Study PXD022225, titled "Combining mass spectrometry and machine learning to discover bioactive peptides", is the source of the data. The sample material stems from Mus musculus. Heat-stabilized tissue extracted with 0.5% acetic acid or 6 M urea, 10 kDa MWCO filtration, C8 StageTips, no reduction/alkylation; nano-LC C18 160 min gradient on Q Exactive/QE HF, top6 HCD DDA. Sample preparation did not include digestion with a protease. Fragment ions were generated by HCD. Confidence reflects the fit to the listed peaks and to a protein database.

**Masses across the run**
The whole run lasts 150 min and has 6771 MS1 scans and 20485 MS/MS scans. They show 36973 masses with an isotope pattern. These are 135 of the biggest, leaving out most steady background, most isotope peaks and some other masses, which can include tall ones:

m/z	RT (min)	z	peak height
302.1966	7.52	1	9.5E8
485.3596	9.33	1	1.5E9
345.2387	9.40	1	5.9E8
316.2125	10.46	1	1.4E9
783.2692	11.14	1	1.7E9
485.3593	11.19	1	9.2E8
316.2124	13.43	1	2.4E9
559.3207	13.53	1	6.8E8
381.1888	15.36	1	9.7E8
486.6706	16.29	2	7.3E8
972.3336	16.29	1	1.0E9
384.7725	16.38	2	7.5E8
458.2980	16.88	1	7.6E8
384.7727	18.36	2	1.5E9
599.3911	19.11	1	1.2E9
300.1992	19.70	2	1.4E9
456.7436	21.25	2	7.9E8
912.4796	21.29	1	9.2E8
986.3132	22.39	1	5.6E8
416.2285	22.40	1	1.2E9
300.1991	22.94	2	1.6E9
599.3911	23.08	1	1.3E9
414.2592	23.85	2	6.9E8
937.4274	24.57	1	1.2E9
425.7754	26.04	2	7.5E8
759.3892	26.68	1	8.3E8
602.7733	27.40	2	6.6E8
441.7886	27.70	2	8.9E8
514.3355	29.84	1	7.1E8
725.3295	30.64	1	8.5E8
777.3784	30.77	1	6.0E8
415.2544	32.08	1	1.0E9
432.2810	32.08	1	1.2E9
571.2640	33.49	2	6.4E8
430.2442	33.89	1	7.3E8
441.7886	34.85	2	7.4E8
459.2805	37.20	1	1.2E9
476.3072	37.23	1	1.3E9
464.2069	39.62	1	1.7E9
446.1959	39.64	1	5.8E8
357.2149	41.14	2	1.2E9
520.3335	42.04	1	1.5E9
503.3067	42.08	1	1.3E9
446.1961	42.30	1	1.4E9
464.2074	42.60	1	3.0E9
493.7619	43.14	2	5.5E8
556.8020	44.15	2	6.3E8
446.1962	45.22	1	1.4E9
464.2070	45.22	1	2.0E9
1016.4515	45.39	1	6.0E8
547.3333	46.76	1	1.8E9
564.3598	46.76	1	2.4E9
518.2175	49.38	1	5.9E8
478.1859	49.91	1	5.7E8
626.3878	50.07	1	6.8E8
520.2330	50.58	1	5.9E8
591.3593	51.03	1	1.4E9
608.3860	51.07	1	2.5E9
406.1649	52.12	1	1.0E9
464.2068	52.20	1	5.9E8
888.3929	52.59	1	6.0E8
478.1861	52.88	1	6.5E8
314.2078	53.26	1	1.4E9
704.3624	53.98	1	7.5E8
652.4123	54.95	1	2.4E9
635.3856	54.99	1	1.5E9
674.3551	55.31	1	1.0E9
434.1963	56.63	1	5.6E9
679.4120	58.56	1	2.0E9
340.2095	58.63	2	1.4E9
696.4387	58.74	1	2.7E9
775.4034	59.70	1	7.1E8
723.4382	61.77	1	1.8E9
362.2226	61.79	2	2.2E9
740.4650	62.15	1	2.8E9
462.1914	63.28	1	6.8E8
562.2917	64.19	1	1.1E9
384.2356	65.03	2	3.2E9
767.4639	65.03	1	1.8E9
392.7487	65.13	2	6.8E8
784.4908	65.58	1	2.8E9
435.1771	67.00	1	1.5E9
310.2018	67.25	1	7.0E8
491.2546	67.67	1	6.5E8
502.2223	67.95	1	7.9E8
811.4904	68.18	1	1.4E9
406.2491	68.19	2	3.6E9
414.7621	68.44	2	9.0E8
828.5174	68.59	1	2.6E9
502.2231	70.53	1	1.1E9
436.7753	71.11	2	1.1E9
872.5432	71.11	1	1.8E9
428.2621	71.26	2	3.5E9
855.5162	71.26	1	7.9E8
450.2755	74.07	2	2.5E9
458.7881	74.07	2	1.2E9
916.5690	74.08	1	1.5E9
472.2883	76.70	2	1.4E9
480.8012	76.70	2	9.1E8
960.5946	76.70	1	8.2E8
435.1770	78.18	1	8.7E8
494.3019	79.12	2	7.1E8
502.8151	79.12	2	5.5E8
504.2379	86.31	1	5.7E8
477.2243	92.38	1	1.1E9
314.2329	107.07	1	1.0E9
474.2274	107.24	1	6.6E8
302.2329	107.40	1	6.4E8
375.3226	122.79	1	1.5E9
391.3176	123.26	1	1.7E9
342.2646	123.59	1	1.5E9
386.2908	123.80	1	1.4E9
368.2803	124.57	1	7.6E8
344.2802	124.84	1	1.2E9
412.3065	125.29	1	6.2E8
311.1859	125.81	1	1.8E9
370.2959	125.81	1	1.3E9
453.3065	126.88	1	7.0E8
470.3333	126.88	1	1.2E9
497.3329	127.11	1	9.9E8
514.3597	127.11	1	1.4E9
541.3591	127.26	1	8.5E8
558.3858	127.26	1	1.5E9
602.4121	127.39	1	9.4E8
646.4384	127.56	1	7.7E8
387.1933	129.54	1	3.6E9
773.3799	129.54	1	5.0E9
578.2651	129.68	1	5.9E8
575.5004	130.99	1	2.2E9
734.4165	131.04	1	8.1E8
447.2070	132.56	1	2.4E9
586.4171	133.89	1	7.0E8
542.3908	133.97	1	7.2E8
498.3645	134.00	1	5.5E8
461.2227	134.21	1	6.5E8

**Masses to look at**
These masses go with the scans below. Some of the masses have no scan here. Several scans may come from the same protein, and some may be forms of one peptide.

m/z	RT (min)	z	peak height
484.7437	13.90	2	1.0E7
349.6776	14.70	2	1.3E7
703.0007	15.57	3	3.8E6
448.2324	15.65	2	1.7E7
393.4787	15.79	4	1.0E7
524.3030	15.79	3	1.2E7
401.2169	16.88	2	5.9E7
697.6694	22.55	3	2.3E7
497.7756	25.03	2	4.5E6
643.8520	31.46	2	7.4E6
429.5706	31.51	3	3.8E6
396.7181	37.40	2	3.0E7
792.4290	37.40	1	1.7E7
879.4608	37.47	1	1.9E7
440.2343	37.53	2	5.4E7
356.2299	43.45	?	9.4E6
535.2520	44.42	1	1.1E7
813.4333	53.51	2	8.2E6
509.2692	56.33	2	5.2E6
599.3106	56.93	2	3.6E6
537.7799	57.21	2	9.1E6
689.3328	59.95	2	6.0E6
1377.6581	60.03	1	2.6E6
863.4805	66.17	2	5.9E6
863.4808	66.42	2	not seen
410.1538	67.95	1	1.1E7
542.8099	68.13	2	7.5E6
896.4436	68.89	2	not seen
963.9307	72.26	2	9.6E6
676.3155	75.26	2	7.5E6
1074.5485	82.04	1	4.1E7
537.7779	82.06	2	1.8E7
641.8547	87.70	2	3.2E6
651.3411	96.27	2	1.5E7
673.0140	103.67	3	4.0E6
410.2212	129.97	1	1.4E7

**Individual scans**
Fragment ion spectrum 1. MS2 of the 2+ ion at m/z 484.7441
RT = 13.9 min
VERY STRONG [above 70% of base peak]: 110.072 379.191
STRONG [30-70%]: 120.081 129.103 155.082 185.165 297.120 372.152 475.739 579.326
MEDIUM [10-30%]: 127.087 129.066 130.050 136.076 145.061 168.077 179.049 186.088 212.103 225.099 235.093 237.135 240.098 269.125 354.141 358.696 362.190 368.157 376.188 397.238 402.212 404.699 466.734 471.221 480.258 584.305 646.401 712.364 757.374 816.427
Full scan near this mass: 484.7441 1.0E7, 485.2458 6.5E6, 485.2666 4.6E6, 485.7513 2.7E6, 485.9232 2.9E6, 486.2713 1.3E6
Match: QGAGALVHSE (99%)
Matched peaks: 110.072 (H immonium); 129.066 (internal-GA); 130.050 (y1-H2O); 168.077 (b2-H2O); 186.088 (b2); 225.099 (internal-HS); 235.093 (y2); 237.135 (internal-VH); 240.098 (b3-NH3); 297.120 (b4-NH3); 354.141 (y3-H2O); 358.696 (b8-H2O 2+); 368.157 (b5-NH3); 372.152 (y3); 402.212 (b9-H2O 2+); 471.221 (y4); 475.739 (parent-H2O 2+); 480.258 (b6-H2O); 579.326 (b7-H2O); 584.305 (y5); 712.364 (y7)

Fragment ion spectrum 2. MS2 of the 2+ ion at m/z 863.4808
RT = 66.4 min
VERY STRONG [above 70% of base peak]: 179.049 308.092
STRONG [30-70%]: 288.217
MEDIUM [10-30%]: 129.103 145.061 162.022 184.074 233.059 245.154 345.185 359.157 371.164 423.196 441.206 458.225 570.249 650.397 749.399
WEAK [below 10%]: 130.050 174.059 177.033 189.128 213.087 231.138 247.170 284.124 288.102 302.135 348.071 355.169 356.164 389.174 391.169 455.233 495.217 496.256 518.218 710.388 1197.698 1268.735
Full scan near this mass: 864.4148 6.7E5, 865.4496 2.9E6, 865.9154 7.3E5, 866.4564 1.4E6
Match: (+42.01)-STAGVAAQDIRVPLKTG (90%)
Matched peaks: 130.050 (b1); 213.087 (b2-H2O); 284.124 (b3-H2O); 302.135 (b3); 359.157 (b4); 458.225 (b5); 1197.698 (y11); 1268.735 (y12)

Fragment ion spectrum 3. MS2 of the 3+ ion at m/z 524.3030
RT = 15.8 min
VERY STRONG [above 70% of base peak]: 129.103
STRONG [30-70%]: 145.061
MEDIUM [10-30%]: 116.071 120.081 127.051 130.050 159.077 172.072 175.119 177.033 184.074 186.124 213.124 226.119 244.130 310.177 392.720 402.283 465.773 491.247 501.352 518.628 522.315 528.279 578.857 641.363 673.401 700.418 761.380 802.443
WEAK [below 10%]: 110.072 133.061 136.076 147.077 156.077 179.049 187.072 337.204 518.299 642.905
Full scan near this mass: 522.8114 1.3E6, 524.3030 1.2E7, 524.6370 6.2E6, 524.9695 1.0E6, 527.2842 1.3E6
Match: GNDKLIKEGDVVKR (99%)
Matched peaks: 172.072 (b2); 175.119 (y1); 337.204 (y6 2+); 392.720 (y7-H2O 2+); 402.283 (y3); 465.773 (y8 2+); 501.352 (y4); 518.299 (parent-H2O 3+); 518.628 (parent-NH3 3+); 522.315 (y9 2+); 528.279 (b5); 578.857 (y10 2+); 641.363 (b6); 642.905 (y11 2+); 673.401 (y6); 700.418 (y12 2+); 802.443 (y7)

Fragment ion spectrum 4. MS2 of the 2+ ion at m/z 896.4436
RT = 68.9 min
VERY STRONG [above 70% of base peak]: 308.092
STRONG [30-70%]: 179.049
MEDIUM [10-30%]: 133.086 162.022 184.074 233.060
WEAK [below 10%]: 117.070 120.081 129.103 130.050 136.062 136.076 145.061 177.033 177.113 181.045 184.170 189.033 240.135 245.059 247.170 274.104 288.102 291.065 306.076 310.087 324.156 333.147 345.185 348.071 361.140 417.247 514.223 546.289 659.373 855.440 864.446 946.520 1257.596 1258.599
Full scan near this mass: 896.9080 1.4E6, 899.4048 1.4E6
Match: (-17.03)-QKTGTAEM(+15.99)SSILEERI (90%)
Matched peaks: 240.135 (b2); 324.156 (b3-NH3); 417.247 (y3); 546.289 (y4); 659.373 (y5); 864.446 (parent-CH4SO 2+); 946.520 (y8)

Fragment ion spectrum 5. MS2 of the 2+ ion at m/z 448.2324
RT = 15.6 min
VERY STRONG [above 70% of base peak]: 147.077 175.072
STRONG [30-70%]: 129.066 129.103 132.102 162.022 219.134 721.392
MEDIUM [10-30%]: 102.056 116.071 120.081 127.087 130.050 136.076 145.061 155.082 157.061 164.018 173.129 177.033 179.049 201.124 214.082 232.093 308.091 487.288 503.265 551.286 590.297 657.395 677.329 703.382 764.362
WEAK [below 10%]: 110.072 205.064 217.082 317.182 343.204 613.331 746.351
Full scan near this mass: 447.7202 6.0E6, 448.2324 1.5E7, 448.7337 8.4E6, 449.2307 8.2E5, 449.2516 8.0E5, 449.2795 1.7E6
Match: SSGLKGM(+15.99)SL (99%)
Matched peaks: 132.102 (y1); 145.061 (internal-SG); 147.077 (a2); 157.061 (b2-H2O); 175.072 (b2); 201.124 (y2-H2O); 205.064 (internal-GM(+15.99)); 214.082 (b3-H2O); 219.134 (y2); 232.093 (b3); 487.288 (y5-CH4SO); 551.286 (y5); 613.331 (b7-CH4SO); 657.395 (y7-CH4SO); 677.329 (b7); 703.382 (y7-H2O); 721.392 (y7); 746.351 (b8-H2O); 764.362 (b8)

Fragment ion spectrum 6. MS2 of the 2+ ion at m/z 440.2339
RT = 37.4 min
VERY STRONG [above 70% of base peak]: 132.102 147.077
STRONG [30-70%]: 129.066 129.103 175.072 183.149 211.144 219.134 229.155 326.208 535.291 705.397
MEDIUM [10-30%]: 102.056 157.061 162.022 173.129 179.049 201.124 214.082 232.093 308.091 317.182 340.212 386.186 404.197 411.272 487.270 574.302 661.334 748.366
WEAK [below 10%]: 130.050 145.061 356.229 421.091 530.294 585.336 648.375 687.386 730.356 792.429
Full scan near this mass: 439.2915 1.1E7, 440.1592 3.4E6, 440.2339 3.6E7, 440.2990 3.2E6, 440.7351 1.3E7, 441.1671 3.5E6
Against scan 5, the neutral mass is about 16.00 Da lighter. Recurring here: that scan's b2, b3, y1 and y2. Moved by the same mass: that scan's b7 to 661.334, b8 to 748.366, y5 to 535.291, y7 to 705.397.
Match: SSGLKGMSL (99%)
Matched peaks: 132.102 (y1); 145.061 (internal-SG); 147.077 (a2); 157.061 (b2-H2O); 175.072 (b2); 201.124 (y2-H2O); 214.082 (b3-H2O); 219.134 (y2); 232.093 (b3); 356.229 (internal-GLKG); 404.197 (internal-KGMS); 530.294 (b6); 535.291 (y5); 648.375 (y6); 661.334 (b7); 687.386 (y7-H2O); 705.397 (y7); 730.356 (b8-H2O); 748.366 (b8); 792.429 (y8)

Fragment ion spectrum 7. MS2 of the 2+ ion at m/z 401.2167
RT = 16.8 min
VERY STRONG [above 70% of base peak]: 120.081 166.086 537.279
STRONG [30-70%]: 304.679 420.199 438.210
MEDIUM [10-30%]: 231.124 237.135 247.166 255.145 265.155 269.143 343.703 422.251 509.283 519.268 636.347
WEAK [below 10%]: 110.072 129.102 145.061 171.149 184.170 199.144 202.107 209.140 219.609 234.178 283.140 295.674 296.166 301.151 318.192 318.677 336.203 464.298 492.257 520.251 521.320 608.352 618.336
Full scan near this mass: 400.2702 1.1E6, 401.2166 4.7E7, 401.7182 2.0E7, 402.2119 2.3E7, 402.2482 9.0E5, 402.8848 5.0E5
Match: DGKHVVF (75%)
Matched peaks: 110.072 (H immonium); 120.081 (F immonium); 145.061 (a2); 166.086 (y1); 171.149 (internal-VV-CO); 199.144 (internal-VV); 209.140 (internal-HV-CO); 219.609 (b4 2+); 237.135 (internal-HV); 265.155 (y2); 269.143 (b5 2+); 283.140 (b3-H2O); 301.151 (b3); 318.677 (b6 2+); 336.203 (internal-HVV); 343.703 (y6 2+); 420.199 (b4-H2O); 422.251 (internal-GKHV); 438.210 (b4); 464.298 (internal-KHVV); 509.283 (a5); 519.268 (b5-H2O); 520.251 (b5-NH3); 537.279 (b5); 608.352 (a6); 618.336 (b6-H2O); 636.347 (b6)

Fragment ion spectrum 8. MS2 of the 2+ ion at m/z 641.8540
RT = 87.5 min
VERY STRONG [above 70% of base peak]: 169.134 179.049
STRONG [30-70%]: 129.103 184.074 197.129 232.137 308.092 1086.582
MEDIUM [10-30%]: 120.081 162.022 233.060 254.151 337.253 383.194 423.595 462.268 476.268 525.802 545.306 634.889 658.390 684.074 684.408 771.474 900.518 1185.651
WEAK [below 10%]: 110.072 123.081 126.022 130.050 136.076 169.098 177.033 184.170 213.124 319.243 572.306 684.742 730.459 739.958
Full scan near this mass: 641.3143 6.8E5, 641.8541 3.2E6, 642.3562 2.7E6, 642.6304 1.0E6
Match: PVGEELLGRVVD (99%)
Matched peaks: 169.134 (a2); 197.129 (b2); 254.151 (b3); 383.194 (b4); 476.268 (b9 2+); 525.802 (b10 2+); 545.306 (y5); 658.390 (y6); 771.474 (y7); 900.518 (y8); 1086.582 (y10); 1185.651 (y11)

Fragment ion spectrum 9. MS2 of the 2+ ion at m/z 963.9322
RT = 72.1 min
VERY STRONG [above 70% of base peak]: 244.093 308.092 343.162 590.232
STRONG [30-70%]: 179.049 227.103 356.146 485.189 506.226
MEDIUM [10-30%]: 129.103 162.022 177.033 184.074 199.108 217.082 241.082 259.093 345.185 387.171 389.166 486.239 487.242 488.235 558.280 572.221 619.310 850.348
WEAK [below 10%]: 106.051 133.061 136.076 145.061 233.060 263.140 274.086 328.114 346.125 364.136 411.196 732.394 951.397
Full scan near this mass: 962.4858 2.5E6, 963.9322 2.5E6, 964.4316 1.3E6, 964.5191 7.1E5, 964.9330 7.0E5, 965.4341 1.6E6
Match: DQVYIIEDTPYPEEES (99%)
Matched peaks: 106.051 (y1); 136.076 (Y immonium); 199.108 (internal-TP); 217.082 (y2-H2O); 227.103 (internal-PE); 241.082 (internal-EE-H2O); 244.093 (b2); 259.093 (internal-EE); 263.140 (internal-VY); 343.162 (b3); 346.125 (y3-H2O); 356.146 (internal-PEE); 364.136 (y3); 485.189 (internal-PEEE); 506.226 (b4); 572.221 (y5-H2O); 590.232 (y5); 619.310 (b5); 732.394 (b6); 850.348 (y7); 951.397 (y8)

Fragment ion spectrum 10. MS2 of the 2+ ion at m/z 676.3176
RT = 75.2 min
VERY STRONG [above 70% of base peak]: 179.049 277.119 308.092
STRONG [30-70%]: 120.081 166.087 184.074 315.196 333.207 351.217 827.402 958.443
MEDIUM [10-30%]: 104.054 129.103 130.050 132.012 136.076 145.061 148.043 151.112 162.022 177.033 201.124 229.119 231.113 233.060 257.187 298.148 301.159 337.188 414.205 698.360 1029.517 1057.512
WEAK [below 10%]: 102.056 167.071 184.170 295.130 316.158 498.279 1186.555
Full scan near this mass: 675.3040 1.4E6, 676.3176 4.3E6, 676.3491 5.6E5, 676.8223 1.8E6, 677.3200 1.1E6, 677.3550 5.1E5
Match: RNVQAEEMVEF (95%)
Matched peaks: 102.056 (E immonium); 104.054 (M immonium); 120.081 (F immonium); 166.087 (y1); 277.119 (y2-H2O); 295.130 (y2); 414.205 (b7 2+); 498.279 (b4); 698.360 (b6); 827.402 (b7); 958.443 (b8); 1029.517 (a9); 1057.512 (b9); 1186.555 (b10)

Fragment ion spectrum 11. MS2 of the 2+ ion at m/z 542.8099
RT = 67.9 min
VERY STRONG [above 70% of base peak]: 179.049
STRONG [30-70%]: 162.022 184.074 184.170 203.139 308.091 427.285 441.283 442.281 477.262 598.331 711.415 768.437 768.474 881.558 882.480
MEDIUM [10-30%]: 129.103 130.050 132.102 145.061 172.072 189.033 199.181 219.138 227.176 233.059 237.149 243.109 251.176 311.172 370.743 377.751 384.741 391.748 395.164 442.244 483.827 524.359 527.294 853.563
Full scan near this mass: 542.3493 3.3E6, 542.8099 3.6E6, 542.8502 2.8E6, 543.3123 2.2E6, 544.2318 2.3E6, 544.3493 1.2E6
Match: GRVVDALGNAI (98%)
Matched peaks: 132.102 (y1); 203.139 (y2); 243.109 (internal-GNA); 477.262 (b10 2+); 527.294 (b5); 598.331 (b6); 711.415 (b7); 768.437 (b8); 882.480 (b9)

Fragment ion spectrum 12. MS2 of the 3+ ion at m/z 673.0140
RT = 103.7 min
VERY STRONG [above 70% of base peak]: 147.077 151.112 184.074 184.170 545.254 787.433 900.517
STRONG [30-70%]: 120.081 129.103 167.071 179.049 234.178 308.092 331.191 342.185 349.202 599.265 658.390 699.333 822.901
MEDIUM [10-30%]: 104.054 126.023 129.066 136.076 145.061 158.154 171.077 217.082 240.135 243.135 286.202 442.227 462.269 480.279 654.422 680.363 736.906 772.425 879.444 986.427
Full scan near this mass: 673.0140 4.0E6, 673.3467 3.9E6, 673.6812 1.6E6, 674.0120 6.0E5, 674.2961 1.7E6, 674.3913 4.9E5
Match: (-17.03)-QKTGTAEMSSILEERILGA (90%)
Matched peaks: 104.054 (M immonium); 129.066 (y2-H2O); 147.077 (y2); 240.135 (b2); 658.390 (y6); 699.333 (b7); 787.433 (y7); 822.901 (b15 2+); 879.444 (b16 2+); 900.517 (y8); 986.427 (b10-H2O)

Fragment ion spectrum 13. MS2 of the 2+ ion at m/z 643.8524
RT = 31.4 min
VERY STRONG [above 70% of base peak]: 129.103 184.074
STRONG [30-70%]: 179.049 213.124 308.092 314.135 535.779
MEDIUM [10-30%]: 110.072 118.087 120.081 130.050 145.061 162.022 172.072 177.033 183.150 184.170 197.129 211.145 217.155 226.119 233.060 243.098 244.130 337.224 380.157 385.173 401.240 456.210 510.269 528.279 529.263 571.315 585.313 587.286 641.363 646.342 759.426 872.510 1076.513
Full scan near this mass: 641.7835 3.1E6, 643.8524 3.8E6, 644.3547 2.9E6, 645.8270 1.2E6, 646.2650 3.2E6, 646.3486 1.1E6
Relative to scan 3, the neutral mass is about 284.20 Da lighter. Recurring here: that scan's b2, b5 and b6. Shifted by that mass: that scan's y3 to 118.087 (y1 here), y4 to 217.155 (y2 here).
Match: GNDKLIKEGDVV (99%)
Matched peaks: 118.087 (y1); 172.072 (b2); 217.155 (y2); 510.269 (b5-H2O); 528.279 (b5); 535.779 (b10 2+); 585.313 (b11 2+); 641.363 (b6); 646.342 (y6); 759.426 (y7); 872.510 (y8)

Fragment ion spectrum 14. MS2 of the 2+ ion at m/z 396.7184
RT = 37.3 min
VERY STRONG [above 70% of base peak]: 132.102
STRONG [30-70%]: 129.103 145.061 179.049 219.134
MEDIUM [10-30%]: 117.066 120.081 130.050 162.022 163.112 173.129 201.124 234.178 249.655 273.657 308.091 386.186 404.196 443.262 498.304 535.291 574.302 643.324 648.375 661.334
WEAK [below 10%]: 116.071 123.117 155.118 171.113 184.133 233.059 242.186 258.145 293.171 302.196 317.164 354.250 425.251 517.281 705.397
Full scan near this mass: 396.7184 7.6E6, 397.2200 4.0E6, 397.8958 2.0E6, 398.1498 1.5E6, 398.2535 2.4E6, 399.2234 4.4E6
Relative to scan 6, this peptide measures about 87.03 Da lighter. Recurring here: scan 6's y1, y2, y5, y6 and y7. Moved by the same mass: scan 6's b3 to 145.061 (b2 here), b6 to 443.262 (b5 here), b7 to 574.302 (b6 here), b8 to 661.334 (b7 here).
Match: SGLKGMSL (95%)
Matched peaks: 117.066 (a2); 132.102 (y1); 145.061 (b2); 171.113 (internal-GL); 201.124 (y2-H2O); 219.134 (y2); 242.186 (internal-LK); 258.145 (b3); 317.164 (internal-KGM); 404.196 (internal-KGMS); 425.251 (b5-H2O); 443.262 (b5); 517.281 (y5-H2O); 535.291 (y5); 574.302 (b6); 643.324 (b7-H2O); 648.375 (y6); 661.334 (b7); 705.397 (y7)

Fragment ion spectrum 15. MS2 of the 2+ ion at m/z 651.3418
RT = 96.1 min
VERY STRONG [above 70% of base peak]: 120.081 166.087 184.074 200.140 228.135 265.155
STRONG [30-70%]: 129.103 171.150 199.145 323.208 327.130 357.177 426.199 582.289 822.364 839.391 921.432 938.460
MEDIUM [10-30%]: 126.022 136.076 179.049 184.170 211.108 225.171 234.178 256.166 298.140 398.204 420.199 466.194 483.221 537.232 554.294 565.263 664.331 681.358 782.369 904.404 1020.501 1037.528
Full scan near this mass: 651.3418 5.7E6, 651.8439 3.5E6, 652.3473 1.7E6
Match: NLEPDNVGVVVF (99%)
Matched peaks: 120.081 (F immonium); 166.087 (y1); 171.150 (internal-VV-CO); 199.145 (internal-VV); 200.140 (a2); 211.108 (b2-NH3); 228.135 (b2); 256.166 (internal-VGV); 265.155 (y2); 327.130 (internal-PDN); 357.177 (b3); 426.199 (internal-PDNV); 483.221 (internal-PDNVG); 582.289 (internal-PDNVGV); 782.369 (b7); 822.364 (b8-NH3); 839.391 (b8); 921.432 (b9-NH3); 938.460 (b9); 1020.501 (b10-NH3); 1037.528 (b10)

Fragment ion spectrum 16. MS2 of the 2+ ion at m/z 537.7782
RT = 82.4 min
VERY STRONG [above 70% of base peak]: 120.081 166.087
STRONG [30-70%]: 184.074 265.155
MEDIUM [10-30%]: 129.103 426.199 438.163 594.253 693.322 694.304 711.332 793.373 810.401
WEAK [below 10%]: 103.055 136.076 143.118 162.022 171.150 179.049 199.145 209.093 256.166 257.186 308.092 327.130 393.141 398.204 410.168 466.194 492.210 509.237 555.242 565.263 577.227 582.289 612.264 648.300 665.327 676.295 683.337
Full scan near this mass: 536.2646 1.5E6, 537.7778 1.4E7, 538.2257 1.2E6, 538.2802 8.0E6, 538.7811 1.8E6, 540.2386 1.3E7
Compared with scan 15, the neutral mass is about 227.13 Da lighter. Shared peaks include that scan's y1 and y2. Shifted by that mass: scan 15's b7 to 555.242 (b5 here), b8 to 612.264 (b6 here), b9 to 711.332 (b7 here), b10 to 810.401 (b8 here).
Match: EPDNVGVVVF (99%)
Matched peaks: 120.081 (F immonium); 166.087 (y1); 171.150 (internal-VV-CO); 199.145 (internal-VV); 209.093 (b2-H2O); 256.166 (internal-VGV); 265.155 (y2); 327.130 (internal-PDN); 426.199 (internal-PDNV); 438.163 (b4-H2O); 555.242 (b5); 582.289 (internal-PDNVGV); 594.253 (b6-H2O); 612.264 (b6); 683.337 (a7); 693.322 (b7-H2O); 694.304 (b7-NH3); 711.332 (b7); 793.373 (b8-NH3); 810.401 (b8)

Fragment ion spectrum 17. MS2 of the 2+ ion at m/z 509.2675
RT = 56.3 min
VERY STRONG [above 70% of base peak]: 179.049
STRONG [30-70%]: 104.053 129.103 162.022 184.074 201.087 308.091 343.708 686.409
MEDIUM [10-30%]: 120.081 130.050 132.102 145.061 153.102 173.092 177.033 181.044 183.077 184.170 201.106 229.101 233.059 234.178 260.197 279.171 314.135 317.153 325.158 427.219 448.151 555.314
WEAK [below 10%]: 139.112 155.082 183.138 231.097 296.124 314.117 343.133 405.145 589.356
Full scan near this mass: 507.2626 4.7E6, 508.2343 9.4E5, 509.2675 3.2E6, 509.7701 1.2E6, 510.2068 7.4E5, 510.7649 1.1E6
Match: EAMPSELKL (99%)
Matched peaks: 104.053 (M immonium); 132.102 (y1); 173.092 (a2); 183.077 (b2-H2O); 201.087 (b2); 260.197 (y2); 296.124 (internal-PSE-H2O); 314.117 (b3-H2O); 314.135 (internal-PSE); 343.708 (y6 2+); 427.219 (internal-PSEL); 555.314 (internal-PSELK); 589.356 (y5); 686.409 (y6)

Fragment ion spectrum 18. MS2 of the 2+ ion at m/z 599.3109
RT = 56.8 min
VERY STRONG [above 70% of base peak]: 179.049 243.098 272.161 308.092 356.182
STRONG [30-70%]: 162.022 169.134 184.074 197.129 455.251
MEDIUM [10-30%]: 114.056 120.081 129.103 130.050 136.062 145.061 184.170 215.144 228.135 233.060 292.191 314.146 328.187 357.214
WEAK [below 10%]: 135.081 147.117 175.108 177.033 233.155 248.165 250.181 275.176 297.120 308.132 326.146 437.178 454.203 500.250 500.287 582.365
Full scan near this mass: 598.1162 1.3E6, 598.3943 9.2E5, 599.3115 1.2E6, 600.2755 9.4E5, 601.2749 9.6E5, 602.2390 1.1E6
Match: (+42.01)-AELVQGQSAPVG (99%)
Matched peaks: 114.056 (b1); 175.108 (y2); 243.098 (b2); 272.161 (y3); 314.146 (internal-QGQ); 328.187 (a3); 356.182 (b3); 455.251 (b4)

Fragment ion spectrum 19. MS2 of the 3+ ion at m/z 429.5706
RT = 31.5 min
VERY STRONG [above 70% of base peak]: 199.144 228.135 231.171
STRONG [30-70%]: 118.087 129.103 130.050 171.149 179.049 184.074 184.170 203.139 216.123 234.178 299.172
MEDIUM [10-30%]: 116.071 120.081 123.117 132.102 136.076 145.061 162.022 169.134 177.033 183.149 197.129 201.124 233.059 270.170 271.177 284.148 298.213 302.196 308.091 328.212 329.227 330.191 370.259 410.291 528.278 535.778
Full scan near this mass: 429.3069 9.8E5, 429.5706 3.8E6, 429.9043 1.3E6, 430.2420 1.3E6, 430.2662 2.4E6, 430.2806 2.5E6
Same neutral mass as scan 13, in a different charge state and at about the same time. Shared peaks include scan 13's b5, b10 2+ and y1.
Match: GNDKLIKEGDVV (90%)
Matched peaks: 118.087 (y1); 199.144 (y2-H2O); 528.278 (b5); 535.778 (b10 2+)

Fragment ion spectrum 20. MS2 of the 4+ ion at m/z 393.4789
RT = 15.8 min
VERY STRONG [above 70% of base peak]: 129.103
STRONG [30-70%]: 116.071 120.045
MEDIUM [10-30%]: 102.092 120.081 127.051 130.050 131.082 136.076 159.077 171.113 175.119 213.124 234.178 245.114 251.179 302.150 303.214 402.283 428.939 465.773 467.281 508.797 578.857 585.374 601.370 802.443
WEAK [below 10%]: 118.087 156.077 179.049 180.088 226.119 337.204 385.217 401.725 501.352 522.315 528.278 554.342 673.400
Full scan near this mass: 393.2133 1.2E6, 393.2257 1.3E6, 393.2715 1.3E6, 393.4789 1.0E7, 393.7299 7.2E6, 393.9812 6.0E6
The same neutral mass as scan 3, in a different charge state and at about the same time. Shared peaks include that scan's y3, y4, y6, y6 2+, y7, y8 2+, y9 2+ and y10 2+.
Match: GNDKLIKEGDVVKR (99%)
Matched peaks: 175.119 (y1); 251.179 (y4 2+); 303.214 (y2); 337.204 (y6 2+); 401.725 (y7 2+); 402.283 (y3); 428.939 (y11 3+); 465.773 (y8 2+); 467.281 (y12 3+); 501.352 (y4); 522.315 (y9 2+); 528.278 (b5); 578.857 (y10 2+); 673.400 (y6); 802.443 (y7)

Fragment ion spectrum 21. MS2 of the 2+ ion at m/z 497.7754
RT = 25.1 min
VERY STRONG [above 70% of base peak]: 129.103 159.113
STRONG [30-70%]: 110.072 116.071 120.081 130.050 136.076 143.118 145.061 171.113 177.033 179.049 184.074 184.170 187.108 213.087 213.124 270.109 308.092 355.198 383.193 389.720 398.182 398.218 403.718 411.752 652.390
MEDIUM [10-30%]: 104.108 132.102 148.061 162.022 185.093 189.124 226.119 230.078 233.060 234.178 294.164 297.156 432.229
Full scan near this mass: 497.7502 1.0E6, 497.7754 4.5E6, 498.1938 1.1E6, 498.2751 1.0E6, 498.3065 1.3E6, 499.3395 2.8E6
Match: GDGIARVHGL (99%)
Matched peaks: 110.072 (H immonium); 132.102 (y1); 145.061 (a2); 171.113 (y2-H2O); 189.124 (y2); 230.078 (b3); 403.718 (b8 2+); 411.752 (y8 2+); 432.229 (b9 2+); 652.390 (y6)

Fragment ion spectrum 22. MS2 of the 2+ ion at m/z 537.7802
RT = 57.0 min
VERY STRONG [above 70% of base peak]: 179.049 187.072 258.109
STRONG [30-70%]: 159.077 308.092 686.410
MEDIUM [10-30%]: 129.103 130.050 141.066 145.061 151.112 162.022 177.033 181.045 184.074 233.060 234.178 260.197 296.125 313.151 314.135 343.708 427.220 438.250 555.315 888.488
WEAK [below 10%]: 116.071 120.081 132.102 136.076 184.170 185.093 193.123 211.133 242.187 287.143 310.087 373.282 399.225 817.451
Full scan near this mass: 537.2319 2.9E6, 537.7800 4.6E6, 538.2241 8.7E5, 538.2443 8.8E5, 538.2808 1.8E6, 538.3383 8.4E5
Compared with scan 17, this peptide measures about 57.03 Da heavier. The peaks in common include scan 17's y1, y2, y6 and y6 2+. Moved by the same mass: that scan's b2 to 258.109 (b3 here).
Match: GEAMPSELKL (99%)
Matched peaks: 132.102 (y1); 159.077 (a2); 185.093 (internal-PS); 187.072 (b2); 242.187 (y2-H2O); 258.109 (b3); 260.197 (y2); 296.125 (internal-PSE-H2O); 314.135 (internal-PSE); 343.708 (y6 2+); 373.282 (y3); 427.220 (internal-PSEL); 555.315 (internal-PSELK); 686.410 (y6); 817.451 (y7); 888.488 (y8)

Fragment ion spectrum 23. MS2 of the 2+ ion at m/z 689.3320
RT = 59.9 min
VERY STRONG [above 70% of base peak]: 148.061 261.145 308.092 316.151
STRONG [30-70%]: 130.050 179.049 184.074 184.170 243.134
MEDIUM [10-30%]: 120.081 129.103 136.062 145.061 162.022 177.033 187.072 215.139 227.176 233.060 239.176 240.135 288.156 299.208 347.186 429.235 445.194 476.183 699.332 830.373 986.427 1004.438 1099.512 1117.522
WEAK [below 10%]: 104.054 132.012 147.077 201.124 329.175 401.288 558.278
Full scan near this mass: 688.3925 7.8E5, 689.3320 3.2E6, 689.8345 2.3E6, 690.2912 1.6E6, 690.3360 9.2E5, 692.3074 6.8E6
Compared with scan 12, this peptide measures about 639.37 Da lighter. Shared peaks include scan 12's b2 and b7. Shifted by that mass: scan 12's y7 to 148.061 (y1 here), y8 to 261.145 (y2 here).
Match: (-17.03)-QKTGTAEMSSILE (99%)
Matched peaks: 104.054 (M immonium); 130.050 (y1-H2O); 148.061 (y1); 240.135 (b2); 243.134 (y2-H2O); 261.145 (y2); 288.156 (internal-SSI); 699.332 (b7); 830.373 (b8); 986.427 (b10-H2O); 1004.438 (b10); 1099.512 (b11-H2O); 1117.522 (b11)

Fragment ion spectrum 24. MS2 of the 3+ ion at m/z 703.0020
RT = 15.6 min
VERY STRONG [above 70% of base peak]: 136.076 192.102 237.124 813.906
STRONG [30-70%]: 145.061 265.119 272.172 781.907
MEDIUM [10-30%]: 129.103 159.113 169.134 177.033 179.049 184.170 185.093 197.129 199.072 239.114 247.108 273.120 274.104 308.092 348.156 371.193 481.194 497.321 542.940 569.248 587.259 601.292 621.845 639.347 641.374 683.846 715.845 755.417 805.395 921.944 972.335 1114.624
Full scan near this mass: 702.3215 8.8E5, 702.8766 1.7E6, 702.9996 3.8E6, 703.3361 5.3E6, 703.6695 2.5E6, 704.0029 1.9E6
Match: YTTDPVTQGNQM(+15.99)NGSPKPR (90%)
Matched peaks: 136.076 (Y immonium); 145.061 (internal-GS); 169.134 (internal-PV-CO); 185.093 (internal-SP); 197.129 (internal-PV); 237.124 (a2); 247.108 (b2-H2O); 265.119 (b2); 272.172 (y2); 348.156 (b3-H2O); 481.194 (b4); 497.321 (y4); 601.292 (y11 2+); 641.374 (y6); 683.846 (y13-CH4SO 2+); 715.845 (y13 2+); 755.417 (y7); 781.907 (y15-CH4SO 2+); 805.395 (y15-NH3 2+); 813.906 (y15 2+); 921.944 (y17 2+)

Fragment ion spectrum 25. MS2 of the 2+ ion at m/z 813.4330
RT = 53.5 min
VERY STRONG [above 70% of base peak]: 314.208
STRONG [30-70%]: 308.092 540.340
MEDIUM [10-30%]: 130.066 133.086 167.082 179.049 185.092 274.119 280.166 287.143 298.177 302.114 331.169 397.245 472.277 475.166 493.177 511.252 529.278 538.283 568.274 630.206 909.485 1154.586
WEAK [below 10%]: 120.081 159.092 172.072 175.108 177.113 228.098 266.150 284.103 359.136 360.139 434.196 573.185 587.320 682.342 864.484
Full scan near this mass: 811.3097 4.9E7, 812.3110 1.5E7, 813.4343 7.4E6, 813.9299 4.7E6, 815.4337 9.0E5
Match: ASSPPAGPPPPPTPSLVG (90%)
Matched peaks: 175.108 (y2); 228.098 (b3-H2O); 472.277 (y5); 511.252 (b6); 568.274 (b7); 864.484 (y9); 1154.586 (b13)

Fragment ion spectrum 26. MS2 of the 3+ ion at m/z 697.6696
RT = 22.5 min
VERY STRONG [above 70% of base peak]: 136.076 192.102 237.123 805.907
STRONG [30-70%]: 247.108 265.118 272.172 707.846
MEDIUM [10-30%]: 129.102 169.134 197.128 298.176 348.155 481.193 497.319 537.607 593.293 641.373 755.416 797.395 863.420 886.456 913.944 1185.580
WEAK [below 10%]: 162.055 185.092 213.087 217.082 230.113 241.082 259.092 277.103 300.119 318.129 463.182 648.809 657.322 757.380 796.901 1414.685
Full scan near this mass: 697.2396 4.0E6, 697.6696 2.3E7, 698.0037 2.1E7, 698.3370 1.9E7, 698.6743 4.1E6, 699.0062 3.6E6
Relative to scan 24, the neutral mass is about 16.00 Da lighter. Shared peaks include that scan's b2, b4, y2, y4, y6 and y7. Shifted by that mass, divided by the ion's charge: that scan's y11 2+ to 593.293, y13 2+ to 707.846, y15 2+ to 805.907, y17 2+ to 913.944.
Match: YTTDPVTQGNQMNGSPKPR (99%)
Matched peaks: 136.076 (Y immonium); 169.134 (internal-PV-CO); 185.092 (internal-SP); 197.128 (internal-PV); 213.087 (internal-DP); 217.082 (internal-TD); 230.113 (internal-TQ); 237.123 (a2); 247.108 (b2-H2O); 265.118 (b2); 272.172 (y2); 298.176 (internal-PVT); 300.119 (internal-TTD-H2O); 318.129 (internal-TTD); 348.155 (b3-H2O); 463.182 (b4-H2O); 481.193 (b4); 497.319 (y4); 593.293 (y11 2+); 641.373 (y6); 648.809 (y12-NH3 2+); 657.322 (y12 2+); 707.846 (y13 2+); 755.416 (y7); 757.380 (y14 2+); 796.901 (y15-H2O 2+); 797.395 (y15-NH3 2+); 805.907 (y15 2+); 863.420 (y16 2+); 886.456 (y8); 913.944 (y17 2+); 1185.580 (y11); 1414.685 (y13)

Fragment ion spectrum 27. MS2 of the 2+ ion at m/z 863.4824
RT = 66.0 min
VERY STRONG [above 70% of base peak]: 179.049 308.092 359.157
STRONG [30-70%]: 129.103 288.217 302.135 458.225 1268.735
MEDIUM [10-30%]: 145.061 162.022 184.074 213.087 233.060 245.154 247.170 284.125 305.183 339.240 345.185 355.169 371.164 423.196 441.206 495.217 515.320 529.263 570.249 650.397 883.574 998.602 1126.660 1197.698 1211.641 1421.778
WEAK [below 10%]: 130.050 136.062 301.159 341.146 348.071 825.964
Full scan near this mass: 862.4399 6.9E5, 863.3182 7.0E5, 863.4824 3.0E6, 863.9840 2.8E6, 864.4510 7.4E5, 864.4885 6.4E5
Same precursor as scan 2 and at about the same time. Shared peaks include that scan's b1, b3, b4, b5, y11 and y12.
Match: (+42.01)-STAGVAAQDIRVPLKTG (99%)
Matched peaks: 130.050 (b1); 213.087 (b2-H2O); 284.125 (b3-H2O); 302.135 (b3); 305.183 (y3); 339.240 (internal-PLK); 341.146 (b4-H2O); 359.157 (b4); 458.225 (b5); 515.320 (y5); 529.263 (b6); 825.964 (b16 2+); 883.574 (y8); 998.602 (y9); 1126.660 (y10); 1197.698 (y11); 1211.641 (b12); 1268.735 (y12); 1421.778 (b14)

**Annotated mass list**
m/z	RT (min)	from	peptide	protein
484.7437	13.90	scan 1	QGAGALVHSE	Csrp1
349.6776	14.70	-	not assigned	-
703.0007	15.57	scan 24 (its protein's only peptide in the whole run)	YTTDPVTQGNQM(+15.99)NGSPKPR	Sgpl1 (rests on one peptide)
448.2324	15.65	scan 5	SSGLKGM(+15.99)SL	Atp5f1a
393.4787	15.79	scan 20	GNDKLIKEGDVVKR	Atp5f1a
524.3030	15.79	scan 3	GNDKLIKEGDVVKR	Atp5f1a
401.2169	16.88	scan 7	DGKHVVF (uncertain)	-
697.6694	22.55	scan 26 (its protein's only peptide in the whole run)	YTTDPVTQGNQMNGSPKPR	Sgpl1 (rests on one peptide)
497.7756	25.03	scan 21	GDGIARVHGL	Atp5f1a
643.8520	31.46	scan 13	GNDKLIKEGDVV	Atp5f1a
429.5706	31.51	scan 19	GNDKLIKEGDVV	Atp5f1a
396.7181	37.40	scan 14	SGLKGMSL	Atp5f1a
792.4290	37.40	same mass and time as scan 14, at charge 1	SGLKGMSL	Atp5f1a
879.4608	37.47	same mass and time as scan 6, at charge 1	SSGLKGMSL	Atp5f1a
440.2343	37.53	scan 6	SSGLKGMSL	Atp5f1a
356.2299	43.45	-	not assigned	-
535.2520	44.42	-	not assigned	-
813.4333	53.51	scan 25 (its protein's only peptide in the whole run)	ASSPPAGPPPPPTPSLVG	Tomm40 (rests on one peptide)
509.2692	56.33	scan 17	EAMPSELKL	Grhpr
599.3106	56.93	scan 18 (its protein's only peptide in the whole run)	(+42.01)-AELVQGQSAPVG	Fubp3 (rests on one peptide)
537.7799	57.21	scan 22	GEAMPSELKL	Grhpr
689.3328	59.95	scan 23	(-17.03)-QKTGTAEMSSILE	Atp5f1a
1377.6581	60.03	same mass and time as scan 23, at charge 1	(-17.03)-QKTGTAEMSSILE	Atp5f1a
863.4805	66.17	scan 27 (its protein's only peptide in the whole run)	(+42.01)-STAGVAAQDIRVPLKTG	Errfi1 (rests on one peptide)
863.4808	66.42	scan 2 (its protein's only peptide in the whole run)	(+42.01)-STAGVAAQDIRVPLKTG	Errfi1 (rests on one peptide)
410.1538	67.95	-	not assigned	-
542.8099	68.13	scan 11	GRVVDALGNAI	Atp5f1a
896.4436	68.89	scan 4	(-17.03)-QKTGTAEM(+15.99)SSILEERI	Atp5f1a
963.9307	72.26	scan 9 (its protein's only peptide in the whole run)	DQVYIIEDTPYPEEES	Timd2 (rests on one peptide)
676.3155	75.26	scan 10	RNVQAEEMVEF	Atp5f1a
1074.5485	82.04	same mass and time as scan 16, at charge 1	EPDNVGVVVF	Atp5f1a
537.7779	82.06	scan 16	EPDNVGVVVF	Atp5f1a
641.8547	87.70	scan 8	PVGEELLGRVVD	Atp5f1a
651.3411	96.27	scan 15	NLEPDNVGVVVF	Atp5f1a
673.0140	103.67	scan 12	(-17.03)-QKTGTAEMSSILEERILGA	Atp5f1a
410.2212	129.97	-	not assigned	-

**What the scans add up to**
- Scans 3, 4, 5, 6, 8, 10, 11, 12, 13, 14, 15, 16, 19, 20, 21 and 23: 13 peptides of ATP synthase F(1) complex subunit alpha, mitochondrial (Atp5f1a, Q03265). These scans cover residues 44-62, 78-133 and 141-158 of its 553 residues.
- Scans 17 and 22: 2 peptides of Glyoxylate reductase/hydroxypyruvate reductase (Grhpr, Q91Z53). These scans cover residues 319-328 of its 328 residues.